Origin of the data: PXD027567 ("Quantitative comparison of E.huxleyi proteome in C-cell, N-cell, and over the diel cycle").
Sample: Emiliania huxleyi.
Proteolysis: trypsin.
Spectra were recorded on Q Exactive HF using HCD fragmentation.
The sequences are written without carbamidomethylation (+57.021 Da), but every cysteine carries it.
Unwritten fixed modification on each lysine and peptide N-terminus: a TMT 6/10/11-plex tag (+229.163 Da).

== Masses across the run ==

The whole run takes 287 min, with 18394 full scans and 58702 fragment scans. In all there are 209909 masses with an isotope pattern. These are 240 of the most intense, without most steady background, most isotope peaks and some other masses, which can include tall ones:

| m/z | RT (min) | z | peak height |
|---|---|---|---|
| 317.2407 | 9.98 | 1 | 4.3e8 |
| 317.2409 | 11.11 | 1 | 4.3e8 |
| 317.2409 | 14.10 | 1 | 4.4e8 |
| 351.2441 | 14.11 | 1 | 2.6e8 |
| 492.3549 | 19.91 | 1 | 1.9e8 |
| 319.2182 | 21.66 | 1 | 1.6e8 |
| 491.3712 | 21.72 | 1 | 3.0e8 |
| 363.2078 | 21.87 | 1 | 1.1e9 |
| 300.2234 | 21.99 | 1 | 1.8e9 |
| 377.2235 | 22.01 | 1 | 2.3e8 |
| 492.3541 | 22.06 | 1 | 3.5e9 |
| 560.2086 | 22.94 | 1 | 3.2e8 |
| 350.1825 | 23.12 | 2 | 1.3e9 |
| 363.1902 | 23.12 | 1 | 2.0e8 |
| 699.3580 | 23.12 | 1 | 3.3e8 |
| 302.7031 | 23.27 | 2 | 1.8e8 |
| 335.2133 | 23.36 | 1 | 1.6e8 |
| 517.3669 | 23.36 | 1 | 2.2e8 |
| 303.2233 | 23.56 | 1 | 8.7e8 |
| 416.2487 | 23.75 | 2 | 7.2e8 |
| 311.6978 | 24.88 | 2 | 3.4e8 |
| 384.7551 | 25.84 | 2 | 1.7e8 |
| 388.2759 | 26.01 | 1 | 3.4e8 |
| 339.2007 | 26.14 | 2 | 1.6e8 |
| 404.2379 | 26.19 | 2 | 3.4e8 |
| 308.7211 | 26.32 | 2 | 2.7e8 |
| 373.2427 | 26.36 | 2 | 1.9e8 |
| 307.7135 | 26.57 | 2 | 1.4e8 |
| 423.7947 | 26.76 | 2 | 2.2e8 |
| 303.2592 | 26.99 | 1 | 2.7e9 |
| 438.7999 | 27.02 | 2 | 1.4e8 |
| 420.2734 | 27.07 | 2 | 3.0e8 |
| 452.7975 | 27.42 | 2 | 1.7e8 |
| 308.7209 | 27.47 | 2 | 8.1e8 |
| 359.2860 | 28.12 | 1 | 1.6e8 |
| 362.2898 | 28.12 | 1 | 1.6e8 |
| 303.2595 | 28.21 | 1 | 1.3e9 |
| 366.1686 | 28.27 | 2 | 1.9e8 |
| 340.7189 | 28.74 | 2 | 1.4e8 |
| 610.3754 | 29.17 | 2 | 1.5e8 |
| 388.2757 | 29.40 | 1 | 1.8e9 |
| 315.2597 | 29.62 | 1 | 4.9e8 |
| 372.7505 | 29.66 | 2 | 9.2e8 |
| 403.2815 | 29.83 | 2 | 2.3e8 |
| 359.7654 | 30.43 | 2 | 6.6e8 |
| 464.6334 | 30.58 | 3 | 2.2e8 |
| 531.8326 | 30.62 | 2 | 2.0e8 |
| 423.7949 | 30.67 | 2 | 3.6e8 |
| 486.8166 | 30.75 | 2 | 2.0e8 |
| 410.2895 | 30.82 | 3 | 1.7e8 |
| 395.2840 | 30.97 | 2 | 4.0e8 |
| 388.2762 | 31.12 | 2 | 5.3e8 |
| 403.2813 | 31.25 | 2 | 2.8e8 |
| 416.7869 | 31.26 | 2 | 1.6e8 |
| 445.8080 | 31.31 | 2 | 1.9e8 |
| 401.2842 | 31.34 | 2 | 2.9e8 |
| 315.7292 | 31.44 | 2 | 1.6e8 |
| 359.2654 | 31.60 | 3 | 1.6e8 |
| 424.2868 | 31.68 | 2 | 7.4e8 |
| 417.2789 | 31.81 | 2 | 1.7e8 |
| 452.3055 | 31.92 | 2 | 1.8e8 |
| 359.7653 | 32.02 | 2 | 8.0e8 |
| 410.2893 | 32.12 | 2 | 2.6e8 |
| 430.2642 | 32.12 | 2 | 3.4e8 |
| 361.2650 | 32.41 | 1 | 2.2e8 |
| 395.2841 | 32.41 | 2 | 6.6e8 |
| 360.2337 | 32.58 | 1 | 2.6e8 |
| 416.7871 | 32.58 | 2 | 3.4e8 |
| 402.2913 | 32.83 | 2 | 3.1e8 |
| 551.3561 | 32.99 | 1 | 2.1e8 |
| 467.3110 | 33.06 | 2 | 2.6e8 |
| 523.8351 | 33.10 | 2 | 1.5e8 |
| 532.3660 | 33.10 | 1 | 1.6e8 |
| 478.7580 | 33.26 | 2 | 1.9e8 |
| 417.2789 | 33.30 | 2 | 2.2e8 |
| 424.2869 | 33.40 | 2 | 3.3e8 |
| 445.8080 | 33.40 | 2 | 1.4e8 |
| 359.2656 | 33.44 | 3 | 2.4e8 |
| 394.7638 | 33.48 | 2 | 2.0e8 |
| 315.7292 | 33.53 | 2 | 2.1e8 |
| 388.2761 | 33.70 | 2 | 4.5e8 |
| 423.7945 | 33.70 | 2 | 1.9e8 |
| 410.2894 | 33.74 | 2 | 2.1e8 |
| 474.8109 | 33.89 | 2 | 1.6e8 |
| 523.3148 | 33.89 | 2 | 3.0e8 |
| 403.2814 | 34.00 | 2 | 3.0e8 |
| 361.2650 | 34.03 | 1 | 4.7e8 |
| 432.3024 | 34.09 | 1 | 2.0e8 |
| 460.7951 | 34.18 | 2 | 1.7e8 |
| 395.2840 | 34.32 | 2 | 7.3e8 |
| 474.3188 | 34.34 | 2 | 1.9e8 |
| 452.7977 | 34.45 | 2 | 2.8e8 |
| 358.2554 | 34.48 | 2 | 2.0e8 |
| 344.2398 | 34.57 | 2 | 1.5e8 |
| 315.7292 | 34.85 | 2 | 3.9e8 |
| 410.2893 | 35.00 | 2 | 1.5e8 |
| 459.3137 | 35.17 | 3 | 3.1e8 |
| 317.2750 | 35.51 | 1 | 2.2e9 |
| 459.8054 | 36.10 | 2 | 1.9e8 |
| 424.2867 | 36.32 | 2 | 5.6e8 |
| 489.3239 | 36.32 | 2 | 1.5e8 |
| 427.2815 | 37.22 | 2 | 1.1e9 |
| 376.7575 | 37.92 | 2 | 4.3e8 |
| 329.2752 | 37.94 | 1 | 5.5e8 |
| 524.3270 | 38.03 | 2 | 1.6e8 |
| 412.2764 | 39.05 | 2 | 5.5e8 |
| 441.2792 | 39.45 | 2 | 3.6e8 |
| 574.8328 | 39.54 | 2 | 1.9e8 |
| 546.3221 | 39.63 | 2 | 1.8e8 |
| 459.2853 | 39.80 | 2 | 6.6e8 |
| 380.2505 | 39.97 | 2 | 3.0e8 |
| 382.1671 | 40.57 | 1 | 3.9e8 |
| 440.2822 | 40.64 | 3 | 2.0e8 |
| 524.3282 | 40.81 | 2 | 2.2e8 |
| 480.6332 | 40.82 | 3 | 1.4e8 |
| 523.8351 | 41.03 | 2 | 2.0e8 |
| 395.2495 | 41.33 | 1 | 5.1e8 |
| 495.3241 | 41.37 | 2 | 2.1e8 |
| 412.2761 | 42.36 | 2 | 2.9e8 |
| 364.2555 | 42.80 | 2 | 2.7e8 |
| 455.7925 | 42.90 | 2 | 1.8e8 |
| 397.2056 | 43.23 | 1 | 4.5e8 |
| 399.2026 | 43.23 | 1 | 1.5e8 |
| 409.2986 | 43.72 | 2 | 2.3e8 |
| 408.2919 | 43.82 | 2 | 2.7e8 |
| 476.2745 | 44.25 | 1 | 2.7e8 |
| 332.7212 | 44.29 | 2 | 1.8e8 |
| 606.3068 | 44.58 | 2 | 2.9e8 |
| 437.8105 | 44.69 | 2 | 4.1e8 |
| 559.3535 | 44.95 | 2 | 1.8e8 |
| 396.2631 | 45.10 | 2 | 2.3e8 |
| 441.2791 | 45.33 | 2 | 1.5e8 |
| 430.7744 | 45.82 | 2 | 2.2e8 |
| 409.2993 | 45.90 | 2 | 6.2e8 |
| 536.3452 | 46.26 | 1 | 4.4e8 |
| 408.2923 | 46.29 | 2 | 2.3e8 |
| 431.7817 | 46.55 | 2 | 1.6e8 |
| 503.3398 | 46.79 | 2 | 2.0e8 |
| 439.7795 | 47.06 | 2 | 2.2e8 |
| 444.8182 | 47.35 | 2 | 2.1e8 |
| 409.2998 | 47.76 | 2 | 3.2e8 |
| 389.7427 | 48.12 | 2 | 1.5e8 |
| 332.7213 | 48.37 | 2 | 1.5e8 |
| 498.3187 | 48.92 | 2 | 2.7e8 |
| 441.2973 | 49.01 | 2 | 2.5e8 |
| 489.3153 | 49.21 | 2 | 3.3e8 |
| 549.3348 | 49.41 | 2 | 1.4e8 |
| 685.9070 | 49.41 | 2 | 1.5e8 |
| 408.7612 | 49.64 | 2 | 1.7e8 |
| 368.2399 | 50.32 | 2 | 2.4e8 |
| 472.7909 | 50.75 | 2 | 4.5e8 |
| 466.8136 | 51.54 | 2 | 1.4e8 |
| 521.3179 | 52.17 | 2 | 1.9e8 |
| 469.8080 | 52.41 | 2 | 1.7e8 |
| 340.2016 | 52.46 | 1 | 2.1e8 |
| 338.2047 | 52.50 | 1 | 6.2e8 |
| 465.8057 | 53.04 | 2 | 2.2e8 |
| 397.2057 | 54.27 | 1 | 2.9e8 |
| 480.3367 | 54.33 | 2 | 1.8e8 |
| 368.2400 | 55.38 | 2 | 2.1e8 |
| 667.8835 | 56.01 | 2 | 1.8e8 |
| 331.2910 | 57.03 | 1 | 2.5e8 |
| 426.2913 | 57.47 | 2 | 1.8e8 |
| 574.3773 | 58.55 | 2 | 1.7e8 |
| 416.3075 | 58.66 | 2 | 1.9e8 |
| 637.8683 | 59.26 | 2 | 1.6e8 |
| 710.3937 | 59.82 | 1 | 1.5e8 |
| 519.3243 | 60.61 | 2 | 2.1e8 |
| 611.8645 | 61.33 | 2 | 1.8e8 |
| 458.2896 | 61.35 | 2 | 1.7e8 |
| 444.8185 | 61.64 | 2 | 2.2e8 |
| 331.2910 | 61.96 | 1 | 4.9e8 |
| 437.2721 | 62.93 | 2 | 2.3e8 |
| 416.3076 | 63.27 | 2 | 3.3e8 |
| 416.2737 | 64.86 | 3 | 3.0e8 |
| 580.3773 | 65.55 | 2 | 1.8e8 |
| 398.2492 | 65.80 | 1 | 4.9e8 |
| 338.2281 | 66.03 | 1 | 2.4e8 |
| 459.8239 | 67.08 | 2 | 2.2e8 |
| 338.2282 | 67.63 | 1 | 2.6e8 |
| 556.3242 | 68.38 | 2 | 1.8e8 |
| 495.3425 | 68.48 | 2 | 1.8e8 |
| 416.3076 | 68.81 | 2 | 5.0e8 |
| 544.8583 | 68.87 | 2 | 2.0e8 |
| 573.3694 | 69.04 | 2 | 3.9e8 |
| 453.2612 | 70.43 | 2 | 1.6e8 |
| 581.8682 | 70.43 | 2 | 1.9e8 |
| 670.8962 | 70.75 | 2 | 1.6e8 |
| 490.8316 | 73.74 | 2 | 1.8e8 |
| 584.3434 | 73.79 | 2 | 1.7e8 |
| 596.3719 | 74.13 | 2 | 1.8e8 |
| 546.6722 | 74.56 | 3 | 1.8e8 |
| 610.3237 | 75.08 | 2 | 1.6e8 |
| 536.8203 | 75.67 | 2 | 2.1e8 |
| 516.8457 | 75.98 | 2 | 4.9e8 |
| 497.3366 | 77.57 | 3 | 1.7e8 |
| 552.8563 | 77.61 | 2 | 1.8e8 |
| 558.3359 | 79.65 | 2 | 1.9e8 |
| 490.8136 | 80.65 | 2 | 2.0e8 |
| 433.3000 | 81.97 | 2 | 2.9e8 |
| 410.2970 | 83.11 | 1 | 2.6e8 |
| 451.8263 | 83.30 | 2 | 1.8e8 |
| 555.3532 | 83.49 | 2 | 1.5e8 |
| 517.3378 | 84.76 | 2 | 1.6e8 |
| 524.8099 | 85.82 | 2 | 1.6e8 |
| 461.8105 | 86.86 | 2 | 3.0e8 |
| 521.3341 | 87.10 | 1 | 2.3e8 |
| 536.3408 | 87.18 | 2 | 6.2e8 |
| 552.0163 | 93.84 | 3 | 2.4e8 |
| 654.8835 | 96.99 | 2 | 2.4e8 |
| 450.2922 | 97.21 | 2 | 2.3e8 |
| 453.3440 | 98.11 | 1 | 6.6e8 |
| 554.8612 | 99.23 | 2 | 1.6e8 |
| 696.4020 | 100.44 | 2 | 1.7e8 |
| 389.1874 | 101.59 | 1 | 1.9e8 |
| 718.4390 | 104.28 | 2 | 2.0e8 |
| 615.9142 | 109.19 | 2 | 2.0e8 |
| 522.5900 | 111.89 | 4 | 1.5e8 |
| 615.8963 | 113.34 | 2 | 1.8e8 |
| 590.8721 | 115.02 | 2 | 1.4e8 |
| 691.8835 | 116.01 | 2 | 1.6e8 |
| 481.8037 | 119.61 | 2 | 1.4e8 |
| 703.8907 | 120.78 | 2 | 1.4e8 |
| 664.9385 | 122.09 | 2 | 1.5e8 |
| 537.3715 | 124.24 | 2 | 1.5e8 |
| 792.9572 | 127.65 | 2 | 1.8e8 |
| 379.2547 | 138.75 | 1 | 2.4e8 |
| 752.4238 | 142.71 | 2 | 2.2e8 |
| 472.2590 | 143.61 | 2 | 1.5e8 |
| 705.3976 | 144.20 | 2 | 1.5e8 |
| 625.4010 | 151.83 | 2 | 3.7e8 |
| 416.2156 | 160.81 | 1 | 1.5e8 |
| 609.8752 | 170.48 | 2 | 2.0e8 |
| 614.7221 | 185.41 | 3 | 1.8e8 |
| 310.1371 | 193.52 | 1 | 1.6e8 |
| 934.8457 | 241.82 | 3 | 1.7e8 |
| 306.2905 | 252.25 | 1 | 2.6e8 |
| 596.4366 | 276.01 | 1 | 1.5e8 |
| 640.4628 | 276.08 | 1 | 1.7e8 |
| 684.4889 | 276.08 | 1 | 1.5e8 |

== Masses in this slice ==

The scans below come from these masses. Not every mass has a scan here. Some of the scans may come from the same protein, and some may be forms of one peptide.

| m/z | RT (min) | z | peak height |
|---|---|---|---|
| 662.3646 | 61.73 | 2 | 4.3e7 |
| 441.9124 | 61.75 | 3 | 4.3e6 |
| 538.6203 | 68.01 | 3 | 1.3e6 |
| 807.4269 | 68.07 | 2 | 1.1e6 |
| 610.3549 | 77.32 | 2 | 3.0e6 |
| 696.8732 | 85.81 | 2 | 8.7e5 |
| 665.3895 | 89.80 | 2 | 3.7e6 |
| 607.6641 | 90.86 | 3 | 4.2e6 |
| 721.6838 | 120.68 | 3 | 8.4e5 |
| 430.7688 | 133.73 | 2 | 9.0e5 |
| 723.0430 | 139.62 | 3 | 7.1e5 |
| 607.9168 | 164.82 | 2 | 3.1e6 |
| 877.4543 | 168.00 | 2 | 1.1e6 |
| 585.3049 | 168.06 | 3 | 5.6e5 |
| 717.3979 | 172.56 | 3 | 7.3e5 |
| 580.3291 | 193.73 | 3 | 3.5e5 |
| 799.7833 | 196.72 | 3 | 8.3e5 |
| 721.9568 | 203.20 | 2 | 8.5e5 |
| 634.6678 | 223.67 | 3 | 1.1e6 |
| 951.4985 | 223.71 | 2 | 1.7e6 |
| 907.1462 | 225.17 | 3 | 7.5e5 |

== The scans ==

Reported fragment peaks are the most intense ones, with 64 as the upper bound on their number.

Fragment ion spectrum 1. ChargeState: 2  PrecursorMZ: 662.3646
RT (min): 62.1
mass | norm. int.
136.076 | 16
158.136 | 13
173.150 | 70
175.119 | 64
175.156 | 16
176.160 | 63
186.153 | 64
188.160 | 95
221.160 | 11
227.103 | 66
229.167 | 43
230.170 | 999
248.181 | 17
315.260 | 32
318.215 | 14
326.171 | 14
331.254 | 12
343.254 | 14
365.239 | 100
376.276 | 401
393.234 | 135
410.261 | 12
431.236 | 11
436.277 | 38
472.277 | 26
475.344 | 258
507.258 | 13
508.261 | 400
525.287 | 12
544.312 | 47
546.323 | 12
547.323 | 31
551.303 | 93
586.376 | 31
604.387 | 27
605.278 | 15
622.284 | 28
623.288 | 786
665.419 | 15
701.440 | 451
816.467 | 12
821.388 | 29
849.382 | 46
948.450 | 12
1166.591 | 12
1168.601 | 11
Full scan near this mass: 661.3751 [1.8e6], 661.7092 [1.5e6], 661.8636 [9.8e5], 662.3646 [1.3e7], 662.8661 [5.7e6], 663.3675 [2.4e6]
First choice: YDDPEVK
Estimated probability: 0.99
Other possibilities: none
Peak assignments:
immonium Y: 136.076
int PE: 227.103
tag ion: 230.170
int PEV: 326.171
a1: 365.239
y1: 376.276
b1: 393.234
y2: 475.344
b2: 508.261
y3-18: 586.376
y3: 604.387
b3-18: 605.278
b3: 623.288
y4: 701.440
y5: 816.467
a5: 821.388
b5: 849.382
b6: 948.450

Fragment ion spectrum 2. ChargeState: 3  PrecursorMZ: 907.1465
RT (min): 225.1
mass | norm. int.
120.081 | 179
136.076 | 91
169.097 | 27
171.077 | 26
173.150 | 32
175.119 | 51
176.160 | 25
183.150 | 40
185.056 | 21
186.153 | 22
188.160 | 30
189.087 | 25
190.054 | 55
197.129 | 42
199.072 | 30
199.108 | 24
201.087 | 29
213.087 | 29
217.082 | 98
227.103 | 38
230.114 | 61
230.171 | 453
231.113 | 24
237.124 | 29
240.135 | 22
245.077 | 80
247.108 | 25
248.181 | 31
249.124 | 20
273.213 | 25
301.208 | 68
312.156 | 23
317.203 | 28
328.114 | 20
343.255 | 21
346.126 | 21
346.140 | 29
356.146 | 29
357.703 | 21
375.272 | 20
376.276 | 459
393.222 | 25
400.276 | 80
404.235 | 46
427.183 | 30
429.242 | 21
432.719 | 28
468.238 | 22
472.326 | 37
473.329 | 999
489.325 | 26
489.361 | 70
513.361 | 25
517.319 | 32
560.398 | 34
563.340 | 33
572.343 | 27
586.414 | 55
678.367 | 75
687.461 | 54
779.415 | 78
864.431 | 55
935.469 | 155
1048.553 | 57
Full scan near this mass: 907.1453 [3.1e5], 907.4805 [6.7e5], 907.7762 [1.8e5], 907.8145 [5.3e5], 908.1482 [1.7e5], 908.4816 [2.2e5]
First choice: AVYDEGALFTDEIDTYTLPK
Estimated probability: 0.99
Other possibilities: none
Peak assignments:
immonium F: 120.081
immonium Y: 136.076
int TD-28: 189.087
int TD-18: 199.072
int TD: 217.082
tag ion: 230.171
int FT-18: 231.113
int DE: 245.077
int FT: 249.124
a1: 273.213
b1: 301.208
int TDE-18: 328.114
int TDE: 346.126
y1: 376.276
b2: 400.276
y2: 473.329
b3: 563.340
y3: 586.414
b4: 678.367
y4: 687.461
b6: 864.431
b7: 935.469
b8: 1048.553

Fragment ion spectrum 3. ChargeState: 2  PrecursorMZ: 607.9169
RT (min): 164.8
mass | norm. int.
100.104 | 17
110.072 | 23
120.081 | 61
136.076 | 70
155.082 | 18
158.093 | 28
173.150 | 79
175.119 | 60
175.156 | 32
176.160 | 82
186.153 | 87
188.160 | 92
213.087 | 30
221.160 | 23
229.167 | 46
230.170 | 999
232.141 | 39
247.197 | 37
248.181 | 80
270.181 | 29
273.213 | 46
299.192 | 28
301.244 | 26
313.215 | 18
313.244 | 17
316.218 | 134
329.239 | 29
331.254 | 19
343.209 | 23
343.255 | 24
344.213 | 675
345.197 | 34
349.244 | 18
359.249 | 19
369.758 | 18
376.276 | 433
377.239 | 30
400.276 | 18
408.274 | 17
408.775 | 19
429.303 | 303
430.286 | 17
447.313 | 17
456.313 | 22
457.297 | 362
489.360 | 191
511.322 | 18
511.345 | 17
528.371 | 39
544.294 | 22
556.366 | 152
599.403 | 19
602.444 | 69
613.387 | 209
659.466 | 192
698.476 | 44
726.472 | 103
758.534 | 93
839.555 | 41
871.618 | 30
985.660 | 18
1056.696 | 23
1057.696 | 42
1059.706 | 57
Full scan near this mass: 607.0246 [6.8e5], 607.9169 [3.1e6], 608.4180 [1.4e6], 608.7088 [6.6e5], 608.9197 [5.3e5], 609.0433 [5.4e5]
First choice: NIVGLLK
Estimated probability: 0.99
Other possibilities: none
Peak assignments:
tag ion: 230.170
int IVG: 270.181
a1: 316.218
b1: 344.213
y1-17: 359.249
y1: 376.276
a2: 429.303
b2: 457.297
y2: 489.360
a3: 528.371
b3: 556.366
prec-17^2: 599.403
y3: 602.444
b4: 613.387
y4: 659.466
a5: 698.476
b5: 726.472
y5: 758.534
b6: 839.555
y6: 871.618

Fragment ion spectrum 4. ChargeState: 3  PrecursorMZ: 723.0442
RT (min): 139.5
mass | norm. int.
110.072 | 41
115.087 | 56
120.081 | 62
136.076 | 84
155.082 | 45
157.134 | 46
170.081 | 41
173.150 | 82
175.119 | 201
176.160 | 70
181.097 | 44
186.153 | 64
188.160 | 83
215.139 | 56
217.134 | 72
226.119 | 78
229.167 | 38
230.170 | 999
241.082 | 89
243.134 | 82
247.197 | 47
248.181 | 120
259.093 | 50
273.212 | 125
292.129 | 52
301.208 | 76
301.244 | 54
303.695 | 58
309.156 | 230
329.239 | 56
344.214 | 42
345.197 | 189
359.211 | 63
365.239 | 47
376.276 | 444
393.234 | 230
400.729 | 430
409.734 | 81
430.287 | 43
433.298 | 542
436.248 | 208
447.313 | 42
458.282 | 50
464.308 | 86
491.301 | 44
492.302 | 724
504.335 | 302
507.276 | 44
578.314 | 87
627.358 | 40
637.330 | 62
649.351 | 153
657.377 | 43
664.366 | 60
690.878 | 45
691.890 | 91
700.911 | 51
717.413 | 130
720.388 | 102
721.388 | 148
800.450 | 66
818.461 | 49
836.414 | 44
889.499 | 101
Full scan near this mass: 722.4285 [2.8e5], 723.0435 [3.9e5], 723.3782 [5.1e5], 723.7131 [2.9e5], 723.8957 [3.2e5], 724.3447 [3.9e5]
First choice: YVPQTALEEADGCAGK
Estimated probability: 0.99
Other possibilities: none
Peak assignments:
immonium Y: 136.076
tag ion: 230.170
a1: 365.239
y1: 376.276
b1: 393.234
y2: 433.298
a2: 464.308
b2: 492.302
y3: 504.335
y4: 664.366
b4: 717.413
y5: 721.388
b5-18: 800.450
b5: 818.461
y6: 836.414
b6: 889.499

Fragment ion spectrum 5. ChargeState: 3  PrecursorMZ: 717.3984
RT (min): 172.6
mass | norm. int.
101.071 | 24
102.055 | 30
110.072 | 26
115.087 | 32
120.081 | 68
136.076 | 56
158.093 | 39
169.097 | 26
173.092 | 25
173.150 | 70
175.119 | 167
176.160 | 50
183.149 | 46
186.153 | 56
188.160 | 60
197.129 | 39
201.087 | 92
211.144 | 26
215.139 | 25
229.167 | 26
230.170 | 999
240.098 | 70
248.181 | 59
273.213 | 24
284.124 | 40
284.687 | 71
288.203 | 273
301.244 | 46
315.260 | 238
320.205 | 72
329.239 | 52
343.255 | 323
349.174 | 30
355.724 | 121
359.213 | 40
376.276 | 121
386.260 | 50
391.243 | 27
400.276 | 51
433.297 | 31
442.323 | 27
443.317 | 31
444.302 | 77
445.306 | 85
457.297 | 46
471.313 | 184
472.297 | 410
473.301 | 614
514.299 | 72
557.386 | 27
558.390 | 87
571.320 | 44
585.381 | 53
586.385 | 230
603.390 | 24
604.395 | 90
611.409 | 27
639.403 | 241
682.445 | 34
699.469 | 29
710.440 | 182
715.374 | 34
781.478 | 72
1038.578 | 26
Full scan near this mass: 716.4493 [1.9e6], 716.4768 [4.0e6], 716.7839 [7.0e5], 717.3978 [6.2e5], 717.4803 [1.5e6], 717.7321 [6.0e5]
First choice: LGAPAAAEQLGLNGSPADLR
Estimated probability: 0.99
Other possibilities: none
Peak assignments:
immonium Q: 101.071
immonium E: 102.055
y1-17: 158.093
y1: 175.119
tag ion: 230.170
int PAD: 284.124
y2: 288.203
a1: 315.260
b1: 343.255
b2: 400.276
a3: 443.317
b3: 471.313
y5: 571.320
a5: 611.409
b5: 639.403
a6: 682.445
b6: 710.440
y7: 715.374
b7: 781.478
b9: 1038.578

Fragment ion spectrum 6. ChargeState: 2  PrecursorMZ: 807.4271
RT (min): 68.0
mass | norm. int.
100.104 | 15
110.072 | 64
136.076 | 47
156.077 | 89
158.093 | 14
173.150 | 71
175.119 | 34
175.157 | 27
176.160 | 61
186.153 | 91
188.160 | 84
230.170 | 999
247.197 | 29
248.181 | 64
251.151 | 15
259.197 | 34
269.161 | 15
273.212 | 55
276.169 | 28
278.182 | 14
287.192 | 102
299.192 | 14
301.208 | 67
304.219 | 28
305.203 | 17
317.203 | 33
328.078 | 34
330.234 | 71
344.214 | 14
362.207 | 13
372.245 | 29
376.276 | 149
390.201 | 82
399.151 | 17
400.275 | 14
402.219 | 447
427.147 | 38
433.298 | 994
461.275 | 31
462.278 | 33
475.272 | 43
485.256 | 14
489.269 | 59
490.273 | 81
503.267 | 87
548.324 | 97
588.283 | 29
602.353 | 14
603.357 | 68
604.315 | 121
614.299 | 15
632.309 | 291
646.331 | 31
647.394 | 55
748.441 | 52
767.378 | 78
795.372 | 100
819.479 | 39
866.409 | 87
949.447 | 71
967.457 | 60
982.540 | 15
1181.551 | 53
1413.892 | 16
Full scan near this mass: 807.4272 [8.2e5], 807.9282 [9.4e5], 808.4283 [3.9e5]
First choice: GDTEYATVDGK
Estimated probability: 0.99
Other possibilities: none
Peak assignments:
immonium Y: 136.076
tag ion: 230.170
a1: 259.197
b1: 287.192
y1: 376.276
b2: 402.219
y2: 433.298
a3: 475.272
b3-18: 485.256
b3: 503.267
y3: 548.324
a4: 604.315
b4-18: 614.299
b4: 632.309
y4: 647.394
y5: 748.441
a5: 767.378
b5: 795.372
y6: 819.479
b6: 866.409
b7-18: 949.447
b7: 967.457
y7: 982.540
b9: 1181.551

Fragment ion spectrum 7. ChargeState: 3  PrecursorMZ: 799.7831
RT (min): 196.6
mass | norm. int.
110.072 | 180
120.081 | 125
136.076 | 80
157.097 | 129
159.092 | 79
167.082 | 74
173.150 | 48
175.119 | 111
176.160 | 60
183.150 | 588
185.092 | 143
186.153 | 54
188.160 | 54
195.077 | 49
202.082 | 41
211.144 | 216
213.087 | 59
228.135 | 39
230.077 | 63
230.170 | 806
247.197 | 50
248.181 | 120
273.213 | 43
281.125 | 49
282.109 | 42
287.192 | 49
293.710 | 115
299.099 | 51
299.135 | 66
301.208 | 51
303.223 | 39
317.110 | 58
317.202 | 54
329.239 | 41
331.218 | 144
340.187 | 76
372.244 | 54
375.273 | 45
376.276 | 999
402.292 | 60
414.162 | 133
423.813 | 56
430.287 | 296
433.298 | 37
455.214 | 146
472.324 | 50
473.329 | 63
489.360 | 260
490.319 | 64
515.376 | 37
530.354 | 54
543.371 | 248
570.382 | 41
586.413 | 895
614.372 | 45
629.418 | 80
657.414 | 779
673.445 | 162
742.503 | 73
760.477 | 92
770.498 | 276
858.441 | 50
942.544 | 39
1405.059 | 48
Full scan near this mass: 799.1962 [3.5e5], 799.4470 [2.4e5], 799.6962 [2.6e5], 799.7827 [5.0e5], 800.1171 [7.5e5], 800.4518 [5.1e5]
First choice: TVLNLPIEDPSNDSSPLK
Estimated probability: 0.99
Other possibilities: none
Peak assignments:
int PS-28: 157.097
int PS-18: 167.082
int LP-28: 183.150
int PS: 185.092
int SN: 202.082
int LP: 211.144
int DP: 213.087
int LN: 228.135
int ND: 230.077
tag ion: 230.170
int PSN-18: 281.125
y3^2: 293.710
int SND-18: 299.099
int PSN: 299.135
a1: 303.223
int SND: 317.110
b1: 331.218
int PIE: 340.187
y1: 376.276
a2: 402.292
int DPSN: 414.162
b2: 430.287
int PIED: 455.214
y2: 489.360
a3: 515.376
b3: 543.371
y3: 586.413
a4: 629.418
b4: 657.414
y4: 673.445
a5: 742.503
y5: 760.477
b5: 770.498

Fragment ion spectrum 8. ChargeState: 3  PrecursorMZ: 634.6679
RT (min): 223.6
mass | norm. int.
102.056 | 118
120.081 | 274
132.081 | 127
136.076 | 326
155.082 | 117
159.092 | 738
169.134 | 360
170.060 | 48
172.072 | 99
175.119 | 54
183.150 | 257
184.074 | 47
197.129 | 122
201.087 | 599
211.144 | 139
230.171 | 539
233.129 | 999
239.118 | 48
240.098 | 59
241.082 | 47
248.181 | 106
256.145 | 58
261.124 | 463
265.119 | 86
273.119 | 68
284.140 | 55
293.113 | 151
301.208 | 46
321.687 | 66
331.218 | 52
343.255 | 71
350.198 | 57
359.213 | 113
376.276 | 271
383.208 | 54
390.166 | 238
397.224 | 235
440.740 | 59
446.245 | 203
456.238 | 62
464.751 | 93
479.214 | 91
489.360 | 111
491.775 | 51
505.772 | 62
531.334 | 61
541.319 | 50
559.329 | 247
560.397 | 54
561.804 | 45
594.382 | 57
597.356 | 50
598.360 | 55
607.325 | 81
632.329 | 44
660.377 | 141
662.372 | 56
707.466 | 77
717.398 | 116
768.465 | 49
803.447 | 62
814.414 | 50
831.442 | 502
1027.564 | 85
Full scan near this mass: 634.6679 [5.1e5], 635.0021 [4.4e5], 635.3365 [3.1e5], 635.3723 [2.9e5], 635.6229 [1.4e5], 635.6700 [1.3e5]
First choice: ESLTGNPVWPLPYEA
Estimated probability: 0.99
Other possibilities: none
Peak assignments:
immonium E: 102.056
immonium Y: 136.076
immonium W: 159.092
y2-18: 201.087
tag ion: 230.171
int TGN: 273.119
a1: 331.218
b1: 359.213
int PVW: 383.208
int PYE: 390.166
int WPL: 397.224
b2: 446.245
y4: 479.214
a3: 531.334
b3-18: 541.319
b3: 559.329
b4: 660.377
b5: 717.398
a6: 803.447
b6-17: 814.414
b6: 831.442
b8: 1027.564

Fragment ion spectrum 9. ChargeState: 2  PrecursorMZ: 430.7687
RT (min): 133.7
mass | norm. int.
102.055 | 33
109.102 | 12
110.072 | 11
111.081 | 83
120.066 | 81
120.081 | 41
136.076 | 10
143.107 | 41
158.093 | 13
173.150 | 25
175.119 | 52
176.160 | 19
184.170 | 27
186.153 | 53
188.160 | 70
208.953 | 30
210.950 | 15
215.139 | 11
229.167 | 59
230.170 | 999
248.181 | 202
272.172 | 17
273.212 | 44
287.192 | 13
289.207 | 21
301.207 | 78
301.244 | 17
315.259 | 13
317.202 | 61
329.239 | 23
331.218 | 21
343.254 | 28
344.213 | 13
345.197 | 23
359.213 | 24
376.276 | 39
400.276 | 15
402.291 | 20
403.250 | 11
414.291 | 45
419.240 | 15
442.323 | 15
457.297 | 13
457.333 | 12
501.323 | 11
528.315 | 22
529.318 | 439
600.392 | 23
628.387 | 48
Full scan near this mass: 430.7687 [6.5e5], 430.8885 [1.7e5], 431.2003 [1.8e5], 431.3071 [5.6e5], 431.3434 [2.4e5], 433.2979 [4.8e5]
First choice: unidentified

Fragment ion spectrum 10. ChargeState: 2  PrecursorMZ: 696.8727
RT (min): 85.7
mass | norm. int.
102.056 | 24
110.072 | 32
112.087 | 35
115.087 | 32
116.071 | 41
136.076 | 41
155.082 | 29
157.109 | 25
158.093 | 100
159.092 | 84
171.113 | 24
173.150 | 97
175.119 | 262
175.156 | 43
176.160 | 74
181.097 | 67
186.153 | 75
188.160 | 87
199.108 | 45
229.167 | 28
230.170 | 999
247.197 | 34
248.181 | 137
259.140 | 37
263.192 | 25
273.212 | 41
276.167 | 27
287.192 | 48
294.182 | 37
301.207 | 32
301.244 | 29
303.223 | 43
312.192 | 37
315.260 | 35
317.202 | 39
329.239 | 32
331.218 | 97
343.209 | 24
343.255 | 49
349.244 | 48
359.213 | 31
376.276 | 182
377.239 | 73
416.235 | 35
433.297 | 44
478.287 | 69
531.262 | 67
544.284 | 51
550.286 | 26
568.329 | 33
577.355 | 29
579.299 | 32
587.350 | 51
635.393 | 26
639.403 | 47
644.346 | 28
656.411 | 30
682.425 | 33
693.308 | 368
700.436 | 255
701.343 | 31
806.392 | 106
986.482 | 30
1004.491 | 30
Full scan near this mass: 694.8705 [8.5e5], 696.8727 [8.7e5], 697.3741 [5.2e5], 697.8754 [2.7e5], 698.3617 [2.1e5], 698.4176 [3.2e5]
First choice: TCSDLPTLTR
Estimated probability: 0.99
Other possibilities: none
Peak assignments:
immonium R-17: 112.087
y1-18: 157.109
y1-17: 158.093
y1: 175.119
tag ion: 230.170
y2-17: 259.140
y2: 276.167
y5^2: 294.182
a1: 303.223
int LPT: 312.192
b1: 331.218
a3: 550.286
y5: 587.350
y6-18: 682.425
b4: 693.308
y6: 700.436
b5: 806.392
b7-18: 986.482
b7: 1004.491

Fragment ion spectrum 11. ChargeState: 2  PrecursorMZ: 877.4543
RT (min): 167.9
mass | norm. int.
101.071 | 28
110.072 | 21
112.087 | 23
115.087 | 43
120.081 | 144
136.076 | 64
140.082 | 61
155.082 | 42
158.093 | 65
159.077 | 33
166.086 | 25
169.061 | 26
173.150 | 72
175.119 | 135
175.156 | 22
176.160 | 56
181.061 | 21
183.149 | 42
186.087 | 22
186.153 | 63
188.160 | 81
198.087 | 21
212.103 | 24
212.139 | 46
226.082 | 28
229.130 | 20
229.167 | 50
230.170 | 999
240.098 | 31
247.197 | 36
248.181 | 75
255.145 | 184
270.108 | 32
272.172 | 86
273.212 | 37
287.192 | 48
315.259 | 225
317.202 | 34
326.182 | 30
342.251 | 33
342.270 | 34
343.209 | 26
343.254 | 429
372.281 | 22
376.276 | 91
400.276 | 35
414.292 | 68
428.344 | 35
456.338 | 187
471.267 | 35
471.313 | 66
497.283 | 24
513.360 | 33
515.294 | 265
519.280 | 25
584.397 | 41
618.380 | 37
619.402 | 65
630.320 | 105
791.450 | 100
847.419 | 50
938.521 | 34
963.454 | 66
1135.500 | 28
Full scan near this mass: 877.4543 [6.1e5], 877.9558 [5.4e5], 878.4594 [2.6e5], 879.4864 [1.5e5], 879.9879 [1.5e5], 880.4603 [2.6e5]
First choice: LLYGDFADDATAPR
Estimated probability: 0.99
Other possibilities: none
Peak assignments:
immonium R-17: 112.087
immonium F: 120.081
immonium Y: 136.076
y1-17: 158.093
y1: 175.119
tag ion: 230.170
y2-17: 255.145
y2: 272.172
a1: 315.259
y3-17: 326.182
y3: 343.209
b1: 343.254
a2: 428.344
b2: 456.338
y5-18: 497.283
y5: 515.294
b3: 619.402
y6: 630.320
b5: 791.450
b6: 938.521
y9: 963.454
y11: 1135.500

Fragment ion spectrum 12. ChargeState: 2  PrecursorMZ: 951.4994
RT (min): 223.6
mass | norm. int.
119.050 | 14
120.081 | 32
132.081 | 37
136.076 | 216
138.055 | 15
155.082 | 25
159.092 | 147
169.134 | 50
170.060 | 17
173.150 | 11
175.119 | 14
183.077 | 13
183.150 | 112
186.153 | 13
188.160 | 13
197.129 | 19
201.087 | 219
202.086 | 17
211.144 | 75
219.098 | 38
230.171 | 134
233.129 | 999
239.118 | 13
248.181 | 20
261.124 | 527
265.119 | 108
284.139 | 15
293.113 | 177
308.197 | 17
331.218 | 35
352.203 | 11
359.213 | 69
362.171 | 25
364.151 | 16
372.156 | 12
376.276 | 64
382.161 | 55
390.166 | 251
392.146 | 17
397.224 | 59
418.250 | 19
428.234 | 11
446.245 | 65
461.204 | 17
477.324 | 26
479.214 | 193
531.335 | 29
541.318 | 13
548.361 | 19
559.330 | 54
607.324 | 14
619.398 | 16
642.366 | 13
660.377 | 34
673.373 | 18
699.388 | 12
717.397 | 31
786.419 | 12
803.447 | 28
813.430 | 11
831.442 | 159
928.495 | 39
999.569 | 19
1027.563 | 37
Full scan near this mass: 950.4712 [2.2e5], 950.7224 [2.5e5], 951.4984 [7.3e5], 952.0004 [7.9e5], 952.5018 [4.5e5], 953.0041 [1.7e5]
Same neutral mass as scan 8, in a different charge state and at about the same time. Shared peaks include that scan's b1, b2, b3, b4, b5, b6, b8 and y4.
First choice: ESLTGNPVWPLPYEA
Estimated probability: 0.99
Other possibilities: none
Peak assignments:
immonium Y: 136.076
immonium W: 159.092
y2-18: 201.087
y2: 219.098
tag ion: 230.171
int PLP: 308.197
a1: 331.218
b1: 359.213
y3-18: 364.151
int PYE-18: 372.156
y3: 382.161
int PYE: 390.166
int WPL: 397.224
a2: 418.250
b2-18: 428.234
b2: 446.245
y4-18: 461.204
y4: 479.214
a3: 531.335
b3-18: 541.318
b3: 559.330
b4-18: 642.366
b4: 660.377
b5-18: 699.388
b5: 717.397
a6: 803.447
b6-18: 813.430
b6: 831.442
b7: 928.495
a8: 999.569
b8: 1027.563

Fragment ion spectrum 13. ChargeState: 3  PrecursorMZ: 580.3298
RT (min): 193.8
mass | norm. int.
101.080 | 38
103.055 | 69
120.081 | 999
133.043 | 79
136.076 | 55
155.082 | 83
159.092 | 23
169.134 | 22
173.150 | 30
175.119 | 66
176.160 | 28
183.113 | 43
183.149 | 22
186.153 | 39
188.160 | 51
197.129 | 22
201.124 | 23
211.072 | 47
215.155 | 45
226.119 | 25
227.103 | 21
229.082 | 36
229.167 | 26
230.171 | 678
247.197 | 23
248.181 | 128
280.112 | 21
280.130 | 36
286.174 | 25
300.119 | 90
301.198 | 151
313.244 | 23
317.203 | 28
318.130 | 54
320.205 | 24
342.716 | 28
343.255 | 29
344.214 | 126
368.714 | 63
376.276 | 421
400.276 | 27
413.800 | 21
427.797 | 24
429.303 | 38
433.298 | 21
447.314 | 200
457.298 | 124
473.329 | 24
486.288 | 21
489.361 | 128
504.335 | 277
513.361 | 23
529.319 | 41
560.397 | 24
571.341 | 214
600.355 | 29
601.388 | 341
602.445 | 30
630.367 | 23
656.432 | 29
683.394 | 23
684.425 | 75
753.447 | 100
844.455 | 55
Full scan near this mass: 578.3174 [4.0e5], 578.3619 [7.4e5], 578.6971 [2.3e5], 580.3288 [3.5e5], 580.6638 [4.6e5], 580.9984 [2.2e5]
First choice: NINLCFFPGAK
Estimated probability: 0.99
Other possibilities: none
Peak assignments:
immonium F: 120.081
immonium C(cam): 133.043
int PG: 155.082
int PGA: 226.119
tag ion: 230.171
y4^2: 301.198
b1: 344.214
y1: 376.276
a2: 429.303
y2: 447.314
b2: 457.298
y3: 504.335
b3: 571.341
y4: 601.388
a4: 656.432
b4: 684.425
b5: 844.455

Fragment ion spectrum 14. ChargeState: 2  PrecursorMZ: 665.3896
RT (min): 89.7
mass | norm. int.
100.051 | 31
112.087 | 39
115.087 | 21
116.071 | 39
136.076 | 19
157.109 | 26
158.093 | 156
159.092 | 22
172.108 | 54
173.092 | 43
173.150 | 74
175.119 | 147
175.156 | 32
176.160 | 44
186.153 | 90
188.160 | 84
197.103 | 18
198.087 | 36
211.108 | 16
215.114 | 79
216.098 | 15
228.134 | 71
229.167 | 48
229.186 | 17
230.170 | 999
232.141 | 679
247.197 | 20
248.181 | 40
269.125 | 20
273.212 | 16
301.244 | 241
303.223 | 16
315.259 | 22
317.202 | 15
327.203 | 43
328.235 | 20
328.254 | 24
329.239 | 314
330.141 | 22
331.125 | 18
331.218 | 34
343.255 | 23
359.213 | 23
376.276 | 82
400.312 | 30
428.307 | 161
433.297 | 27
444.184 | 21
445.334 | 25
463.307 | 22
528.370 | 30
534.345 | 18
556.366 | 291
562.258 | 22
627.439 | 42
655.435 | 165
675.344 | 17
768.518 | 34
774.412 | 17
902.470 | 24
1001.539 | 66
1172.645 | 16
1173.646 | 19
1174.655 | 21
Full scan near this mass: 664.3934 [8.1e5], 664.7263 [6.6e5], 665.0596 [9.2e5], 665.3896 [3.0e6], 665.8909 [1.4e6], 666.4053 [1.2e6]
First choice: VVQVITNDGR
Estimated probability: 0.99
Other possibilities: none
Peak assignments:
immonium R-17: 112.087
y1-18: 157.109
y1-17: 158.093
y1: 175.119
int TN-18: 198.087
y2-17: 215.114
int TN: 216.098
int VQ: 228.134
tag ion: 230.170
y2: 232.141
a1: 301.244
int VQV: 327.203
b1: 329.239
y3-17: 330.141
int TND: 331.125
a2: 400.312
b2: 428.307
y4-17: 444.184
a3: 528.370
b3: 556.366
y5: 562.258
a4: 627.439
b4: 655.435
y6: 675.344
b5: 768.518
y7: 774.412
y8: 902.470
y9: 1001.539

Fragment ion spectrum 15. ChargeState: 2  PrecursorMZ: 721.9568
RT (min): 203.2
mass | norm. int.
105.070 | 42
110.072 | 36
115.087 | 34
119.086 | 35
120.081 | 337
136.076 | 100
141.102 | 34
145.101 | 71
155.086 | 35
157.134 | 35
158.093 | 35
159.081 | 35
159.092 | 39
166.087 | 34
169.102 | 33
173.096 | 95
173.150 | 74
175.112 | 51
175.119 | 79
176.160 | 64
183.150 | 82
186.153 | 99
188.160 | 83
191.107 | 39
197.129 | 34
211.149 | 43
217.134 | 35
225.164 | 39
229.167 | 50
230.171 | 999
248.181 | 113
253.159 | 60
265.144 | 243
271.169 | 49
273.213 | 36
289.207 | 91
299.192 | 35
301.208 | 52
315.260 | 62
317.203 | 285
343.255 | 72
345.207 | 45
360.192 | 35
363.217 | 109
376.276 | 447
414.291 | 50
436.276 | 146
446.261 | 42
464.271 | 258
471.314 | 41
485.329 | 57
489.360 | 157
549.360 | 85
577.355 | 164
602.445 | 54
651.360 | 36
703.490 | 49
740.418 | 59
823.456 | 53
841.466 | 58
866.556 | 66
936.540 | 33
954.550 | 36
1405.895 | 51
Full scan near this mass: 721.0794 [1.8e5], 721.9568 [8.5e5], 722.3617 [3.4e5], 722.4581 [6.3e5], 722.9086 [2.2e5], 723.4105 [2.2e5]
First choice: SFIYTILK
Estimated probability: 0.99
Other possibilities: none
Peak assignments:
immonium F: 120.081
immonium Y: 136.076
tag ion: 230.171
a1: 289.207
b1: 317.203
y1: 376.276
a2: 436.276
b2-18: 446.261
b2: 464.271
y2: 489.360
a3: 549.360
b3: 577.355
y3: 602.445
y4: 703.490
b4: 740.418
b5-18: 823.456
b5: 841.466
y5: 866.556
b6-18: 936.540
b6: 954.550

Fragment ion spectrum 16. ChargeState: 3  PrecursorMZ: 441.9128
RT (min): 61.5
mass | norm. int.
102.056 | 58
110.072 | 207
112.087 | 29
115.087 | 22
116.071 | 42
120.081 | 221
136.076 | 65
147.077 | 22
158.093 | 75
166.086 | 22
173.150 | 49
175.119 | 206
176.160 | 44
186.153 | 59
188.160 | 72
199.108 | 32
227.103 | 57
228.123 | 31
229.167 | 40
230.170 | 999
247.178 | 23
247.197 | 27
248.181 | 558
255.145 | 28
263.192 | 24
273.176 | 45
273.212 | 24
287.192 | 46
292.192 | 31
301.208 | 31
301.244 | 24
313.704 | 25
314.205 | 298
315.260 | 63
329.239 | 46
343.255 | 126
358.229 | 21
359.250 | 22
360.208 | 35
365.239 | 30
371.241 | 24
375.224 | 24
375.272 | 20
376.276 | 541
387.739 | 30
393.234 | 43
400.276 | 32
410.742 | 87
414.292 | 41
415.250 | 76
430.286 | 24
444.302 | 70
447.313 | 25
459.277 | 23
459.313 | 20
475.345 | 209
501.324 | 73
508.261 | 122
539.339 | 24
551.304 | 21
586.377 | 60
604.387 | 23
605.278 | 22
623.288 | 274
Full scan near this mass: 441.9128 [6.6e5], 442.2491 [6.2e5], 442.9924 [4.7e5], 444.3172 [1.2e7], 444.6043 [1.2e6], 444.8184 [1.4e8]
The same neutral mass as scan 1, at another charge. Shared peaks include that scan's b1, b2, b3, y1, y2 and y3.
First choice: YDDPEVK
Estimated probability: 0.99
Other possibilities: none
Peak assignments:
immonium E: 102.056
immonium Y: 136.076
tag ion: 230.170
y1-17: 359.250
a1: 365.239
y1: 376.276
b1: 393.234
y2: 475.345
b2: 508.261
y3-18: 586.377
y3: 604.387
b3-18: 605.278
b3: 623.288

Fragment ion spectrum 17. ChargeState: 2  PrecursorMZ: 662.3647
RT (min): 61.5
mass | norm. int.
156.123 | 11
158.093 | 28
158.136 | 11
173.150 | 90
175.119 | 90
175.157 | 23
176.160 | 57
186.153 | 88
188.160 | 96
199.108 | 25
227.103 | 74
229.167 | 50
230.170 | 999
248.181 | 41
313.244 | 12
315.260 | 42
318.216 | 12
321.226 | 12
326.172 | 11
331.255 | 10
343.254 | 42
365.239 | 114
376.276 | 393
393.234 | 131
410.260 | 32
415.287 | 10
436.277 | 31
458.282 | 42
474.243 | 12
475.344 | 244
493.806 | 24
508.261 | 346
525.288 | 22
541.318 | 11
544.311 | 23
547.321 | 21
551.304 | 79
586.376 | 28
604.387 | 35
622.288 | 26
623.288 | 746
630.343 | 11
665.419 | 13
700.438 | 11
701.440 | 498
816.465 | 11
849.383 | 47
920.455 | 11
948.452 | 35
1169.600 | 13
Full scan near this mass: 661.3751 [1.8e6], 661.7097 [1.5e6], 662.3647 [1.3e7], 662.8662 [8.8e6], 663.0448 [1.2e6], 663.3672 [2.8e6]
Same precursor as scan 1. The peaks in common include scan 1's b3, b5, b6, y1, y2, y3, y4 and y5.
First choice: YDDPEVK
Estimated probability: 0.99
Other possibilities: none
Peak assignments:
int PE-28: 199.108
int PE: 227.103
tag ion: 230.170
int PEV: 326.172
a1: 365.239
y1: 376.276
b1: 393.234
y2: 475.344
b2: 508.261
y3-18: 586.376
y3: 604.387
b3: 623.288
y4: 701.440
y5: 816.465
b5: 849.383
a6: 920.455
b6: 948.452

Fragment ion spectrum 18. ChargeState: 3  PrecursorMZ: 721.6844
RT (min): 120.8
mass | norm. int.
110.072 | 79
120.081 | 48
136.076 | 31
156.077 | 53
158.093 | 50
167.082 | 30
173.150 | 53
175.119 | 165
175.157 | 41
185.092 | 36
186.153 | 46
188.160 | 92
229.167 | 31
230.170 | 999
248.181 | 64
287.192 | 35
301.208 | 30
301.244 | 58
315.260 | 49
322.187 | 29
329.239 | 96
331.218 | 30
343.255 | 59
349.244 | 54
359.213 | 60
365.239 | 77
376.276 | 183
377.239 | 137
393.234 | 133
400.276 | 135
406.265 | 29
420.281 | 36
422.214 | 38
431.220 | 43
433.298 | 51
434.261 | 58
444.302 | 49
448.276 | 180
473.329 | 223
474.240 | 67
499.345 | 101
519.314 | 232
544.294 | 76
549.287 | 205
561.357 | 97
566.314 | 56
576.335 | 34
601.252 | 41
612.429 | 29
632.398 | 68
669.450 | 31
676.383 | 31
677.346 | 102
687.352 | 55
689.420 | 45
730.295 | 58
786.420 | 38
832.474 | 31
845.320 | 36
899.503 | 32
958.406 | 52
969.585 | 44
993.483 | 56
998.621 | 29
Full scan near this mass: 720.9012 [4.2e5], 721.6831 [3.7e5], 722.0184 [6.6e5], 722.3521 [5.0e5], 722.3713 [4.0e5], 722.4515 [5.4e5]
First choice: GFDQTTNVILDECHER
Estimated probability: 0.99
Other possibilities: none
Peak assignments:
immonium H: 110.072
immonium F: 120.081
y1-17: 158.093
y1: 175.119
tag ion: 230.170
b1: 287.192
a2: 406.265
b2: 434.261
b3: 549.287
y4: 601.252
b4: 677.346
y5: 730.295
y6: 845.320
y7: 958.406
b7: 993.483

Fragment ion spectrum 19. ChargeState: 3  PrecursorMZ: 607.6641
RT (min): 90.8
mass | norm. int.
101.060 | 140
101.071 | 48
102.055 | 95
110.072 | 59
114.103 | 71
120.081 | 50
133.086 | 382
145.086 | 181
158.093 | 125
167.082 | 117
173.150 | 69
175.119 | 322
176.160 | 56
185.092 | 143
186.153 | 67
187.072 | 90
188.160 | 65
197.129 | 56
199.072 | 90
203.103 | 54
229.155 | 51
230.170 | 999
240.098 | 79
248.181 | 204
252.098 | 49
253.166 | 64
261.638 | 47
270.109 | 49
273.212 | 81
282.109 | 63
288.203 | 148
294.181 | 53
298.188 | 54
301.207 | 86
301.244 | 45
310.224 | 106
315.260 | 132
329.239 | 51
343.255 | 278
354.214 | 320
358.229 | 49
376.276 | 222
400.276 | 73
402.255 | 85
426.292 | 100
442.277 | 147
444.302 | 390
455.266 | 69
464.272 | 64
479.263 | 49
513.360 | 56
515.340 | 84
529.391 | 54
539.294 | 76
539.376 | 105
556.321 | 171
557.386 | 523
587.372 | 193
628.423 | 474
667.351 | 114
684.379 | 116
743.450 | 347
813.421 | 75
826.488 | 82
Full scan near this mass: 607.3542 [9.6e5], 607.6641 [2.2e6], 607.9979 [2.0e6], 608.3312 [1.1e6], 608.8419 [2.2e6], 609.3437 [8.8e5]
First choice: not identified

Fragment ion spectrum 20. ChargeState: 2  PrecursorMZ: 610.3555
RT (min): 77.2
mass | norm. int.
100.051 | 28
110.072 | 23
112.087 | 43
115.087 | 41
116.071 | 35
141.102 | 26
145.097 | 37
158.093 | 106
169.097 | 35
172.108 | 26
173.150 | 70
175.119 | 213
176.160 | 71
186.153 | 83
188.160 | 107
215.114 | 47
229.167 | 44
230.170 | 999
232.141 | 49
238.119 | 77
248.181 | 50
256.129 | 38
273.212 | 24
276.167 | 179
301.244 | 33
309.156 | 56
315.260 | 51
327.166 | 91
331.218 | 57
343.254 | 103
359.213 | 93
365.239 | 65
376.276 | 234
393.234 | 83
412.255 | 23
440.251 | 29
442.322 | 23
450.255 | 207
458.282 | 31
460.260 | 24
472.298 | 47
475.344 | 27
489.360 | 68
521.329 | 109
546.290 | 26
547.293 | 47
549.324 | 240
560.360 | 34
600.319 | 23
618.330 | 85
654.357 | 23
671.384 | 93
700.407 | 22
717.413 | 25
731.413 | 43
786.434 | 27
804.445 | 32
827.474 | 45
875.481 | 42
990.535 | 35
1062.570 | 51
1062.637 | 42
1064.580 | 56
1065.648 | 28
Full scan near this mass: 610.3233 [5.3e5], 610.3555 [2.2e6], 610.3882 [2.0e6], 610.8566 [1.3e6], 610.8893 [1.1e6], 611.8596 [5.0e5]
First choice: YGVPASAIGR
Estimated probability: 0.99
Other possibilities: none
Peak assignments:
immonium R-17: 112.087
y1-17: 158.093
y1: 175.119
y2-17: 215.114
tag ion: 230.170
y2: 232.141
int PAS-18: 238.119
int PAS: 256.129
int PASA: 327.166
a1: 365.239
b1: 393.234
int PASAI: 440.251
b2: 450.255
a3: 521.329
b3: 549.324
y7-17: 654.357
y7: 671.384
b5: 717.413
b6-18: 786.434
b6: 804.445
y9: 827.474
b7: 875.481

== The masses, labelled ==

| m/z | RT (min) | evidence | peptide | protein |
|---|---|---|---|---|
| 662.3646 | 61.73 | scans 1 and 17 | YDDPEVK | Light harvesting protein (A0A7S3WNR0) |
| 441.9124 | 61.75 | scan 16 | YDDPEVK | Light harvesting protein (A0A7S3WNR0) |
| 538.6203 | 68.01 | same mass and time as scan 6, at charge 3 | GDTEYATVDGK | Hydroxymethylglutaryl-CoA synthase (A0A7S3W2F9) |
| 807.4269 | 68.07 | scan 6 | GDTEYATVDGK | Hydroxymethylglutaryl-CoA synthase (A0A7S3W2F9) |
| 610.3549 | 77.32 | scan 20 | YGVPASAIGR | Hydroxymethylglutaryl-CoA synthase (A0A7S3W2F9) |
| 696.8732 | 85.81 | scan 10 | TCSDLPTLTR | Hydroxymethylglutaryl-CoA synthase (A0A7S3W2F9) |
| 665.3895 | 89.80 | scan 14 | VVQVITNDGR | LSM8 |
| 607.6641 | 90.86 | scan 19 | unlabelled | - |
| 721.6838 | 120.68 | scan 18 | GFDQTTNVILDECHER | LSM8 |
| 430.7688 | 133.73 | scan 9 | unlabelled | - |
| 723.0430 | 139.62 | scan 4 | YVPQTALEEADGCAGK | Hydroxymethylglutaryl-CoA synthase (A0A7S3W2F9) |
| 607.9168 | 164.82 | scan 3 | NIVGLLK | LSM8 |
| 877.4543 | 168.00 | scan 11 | LLYGDFADDATAPR | Hydroxymethylglutaryl-CoA synthase (A0A7S3W2F9) |
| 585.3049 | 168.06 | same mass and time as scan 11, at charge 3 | LLYGDFADDATAPR | Hydroxymethylglutaryl-CoA synthase (A0A7S3W2F9) |
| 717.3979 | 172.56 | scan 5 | LGAPAAAEQLGLNGSPADLR | Hydroxymethylglutaryl-CoA synthase (A0A7S3W2F9) |
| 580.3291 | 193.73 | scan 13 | NINLCFFPGAK | ABC transporter domain-containing protein (A0A7S3TQ93) |
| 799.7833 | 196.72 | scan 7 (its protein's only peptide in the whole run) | TVLNLPIEDPSNDSSPLK | Uncharacterized protein (R1G4R4) (rests on one peptide) |
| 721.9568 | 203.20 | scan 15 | SFIYTILK | ABC transporter domain-containing protein (A0A7S3TQ93) |
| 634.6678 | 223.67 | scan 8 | ESLTGNPVWPLPYEA | Light harvesting protein (A0A7S3WNR0) |
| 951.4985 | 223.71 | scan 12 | ESLTGNPVWPLPYEA | Light harvesting protein (A0A7S3WNR0) |
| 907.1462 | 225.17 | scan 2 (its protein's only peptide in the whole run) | AVYDEGALFTDEIDTYTLPK | SnoaL-like domain-containing protein (A0A7S3TVM2) (rests on one peptide) |

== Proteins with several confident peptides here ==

- Scans 1, 8, 12, 16 and 17: 2 peptides of Light harvesting protein (EHUX00137_LOCUS27902, A0A7S3WNR0). These scans cover residues 170-176 and 201-215 of its 215 residues.
- Scans 3, 14 and 18: 3 peptides of U6 snRNA-associated Sm-like protein LSm8 (LSM8, A0A7S3WVK9). These scans cover residues 33-65 of its 117 residues.
- Scans 4, 5, 6, 10, 11 and 20: 6 peptides of Hydroxymethylglutaryl-CoA synthase (EHUX00137_LOCUS6473, A0A7S3W2F9). These scans cover residues 29-44, 78-87, 206-216, 237-256, 278-291 and 421-430 of its 646 residues.
- Scans 13 and 15: 2 peptides of ABC transporter domain-containing protein (EHUX00137_LOCUS42376, A0A7S3TQ93). These scans cover residues 111-118 and 133-143 of its 692 residues.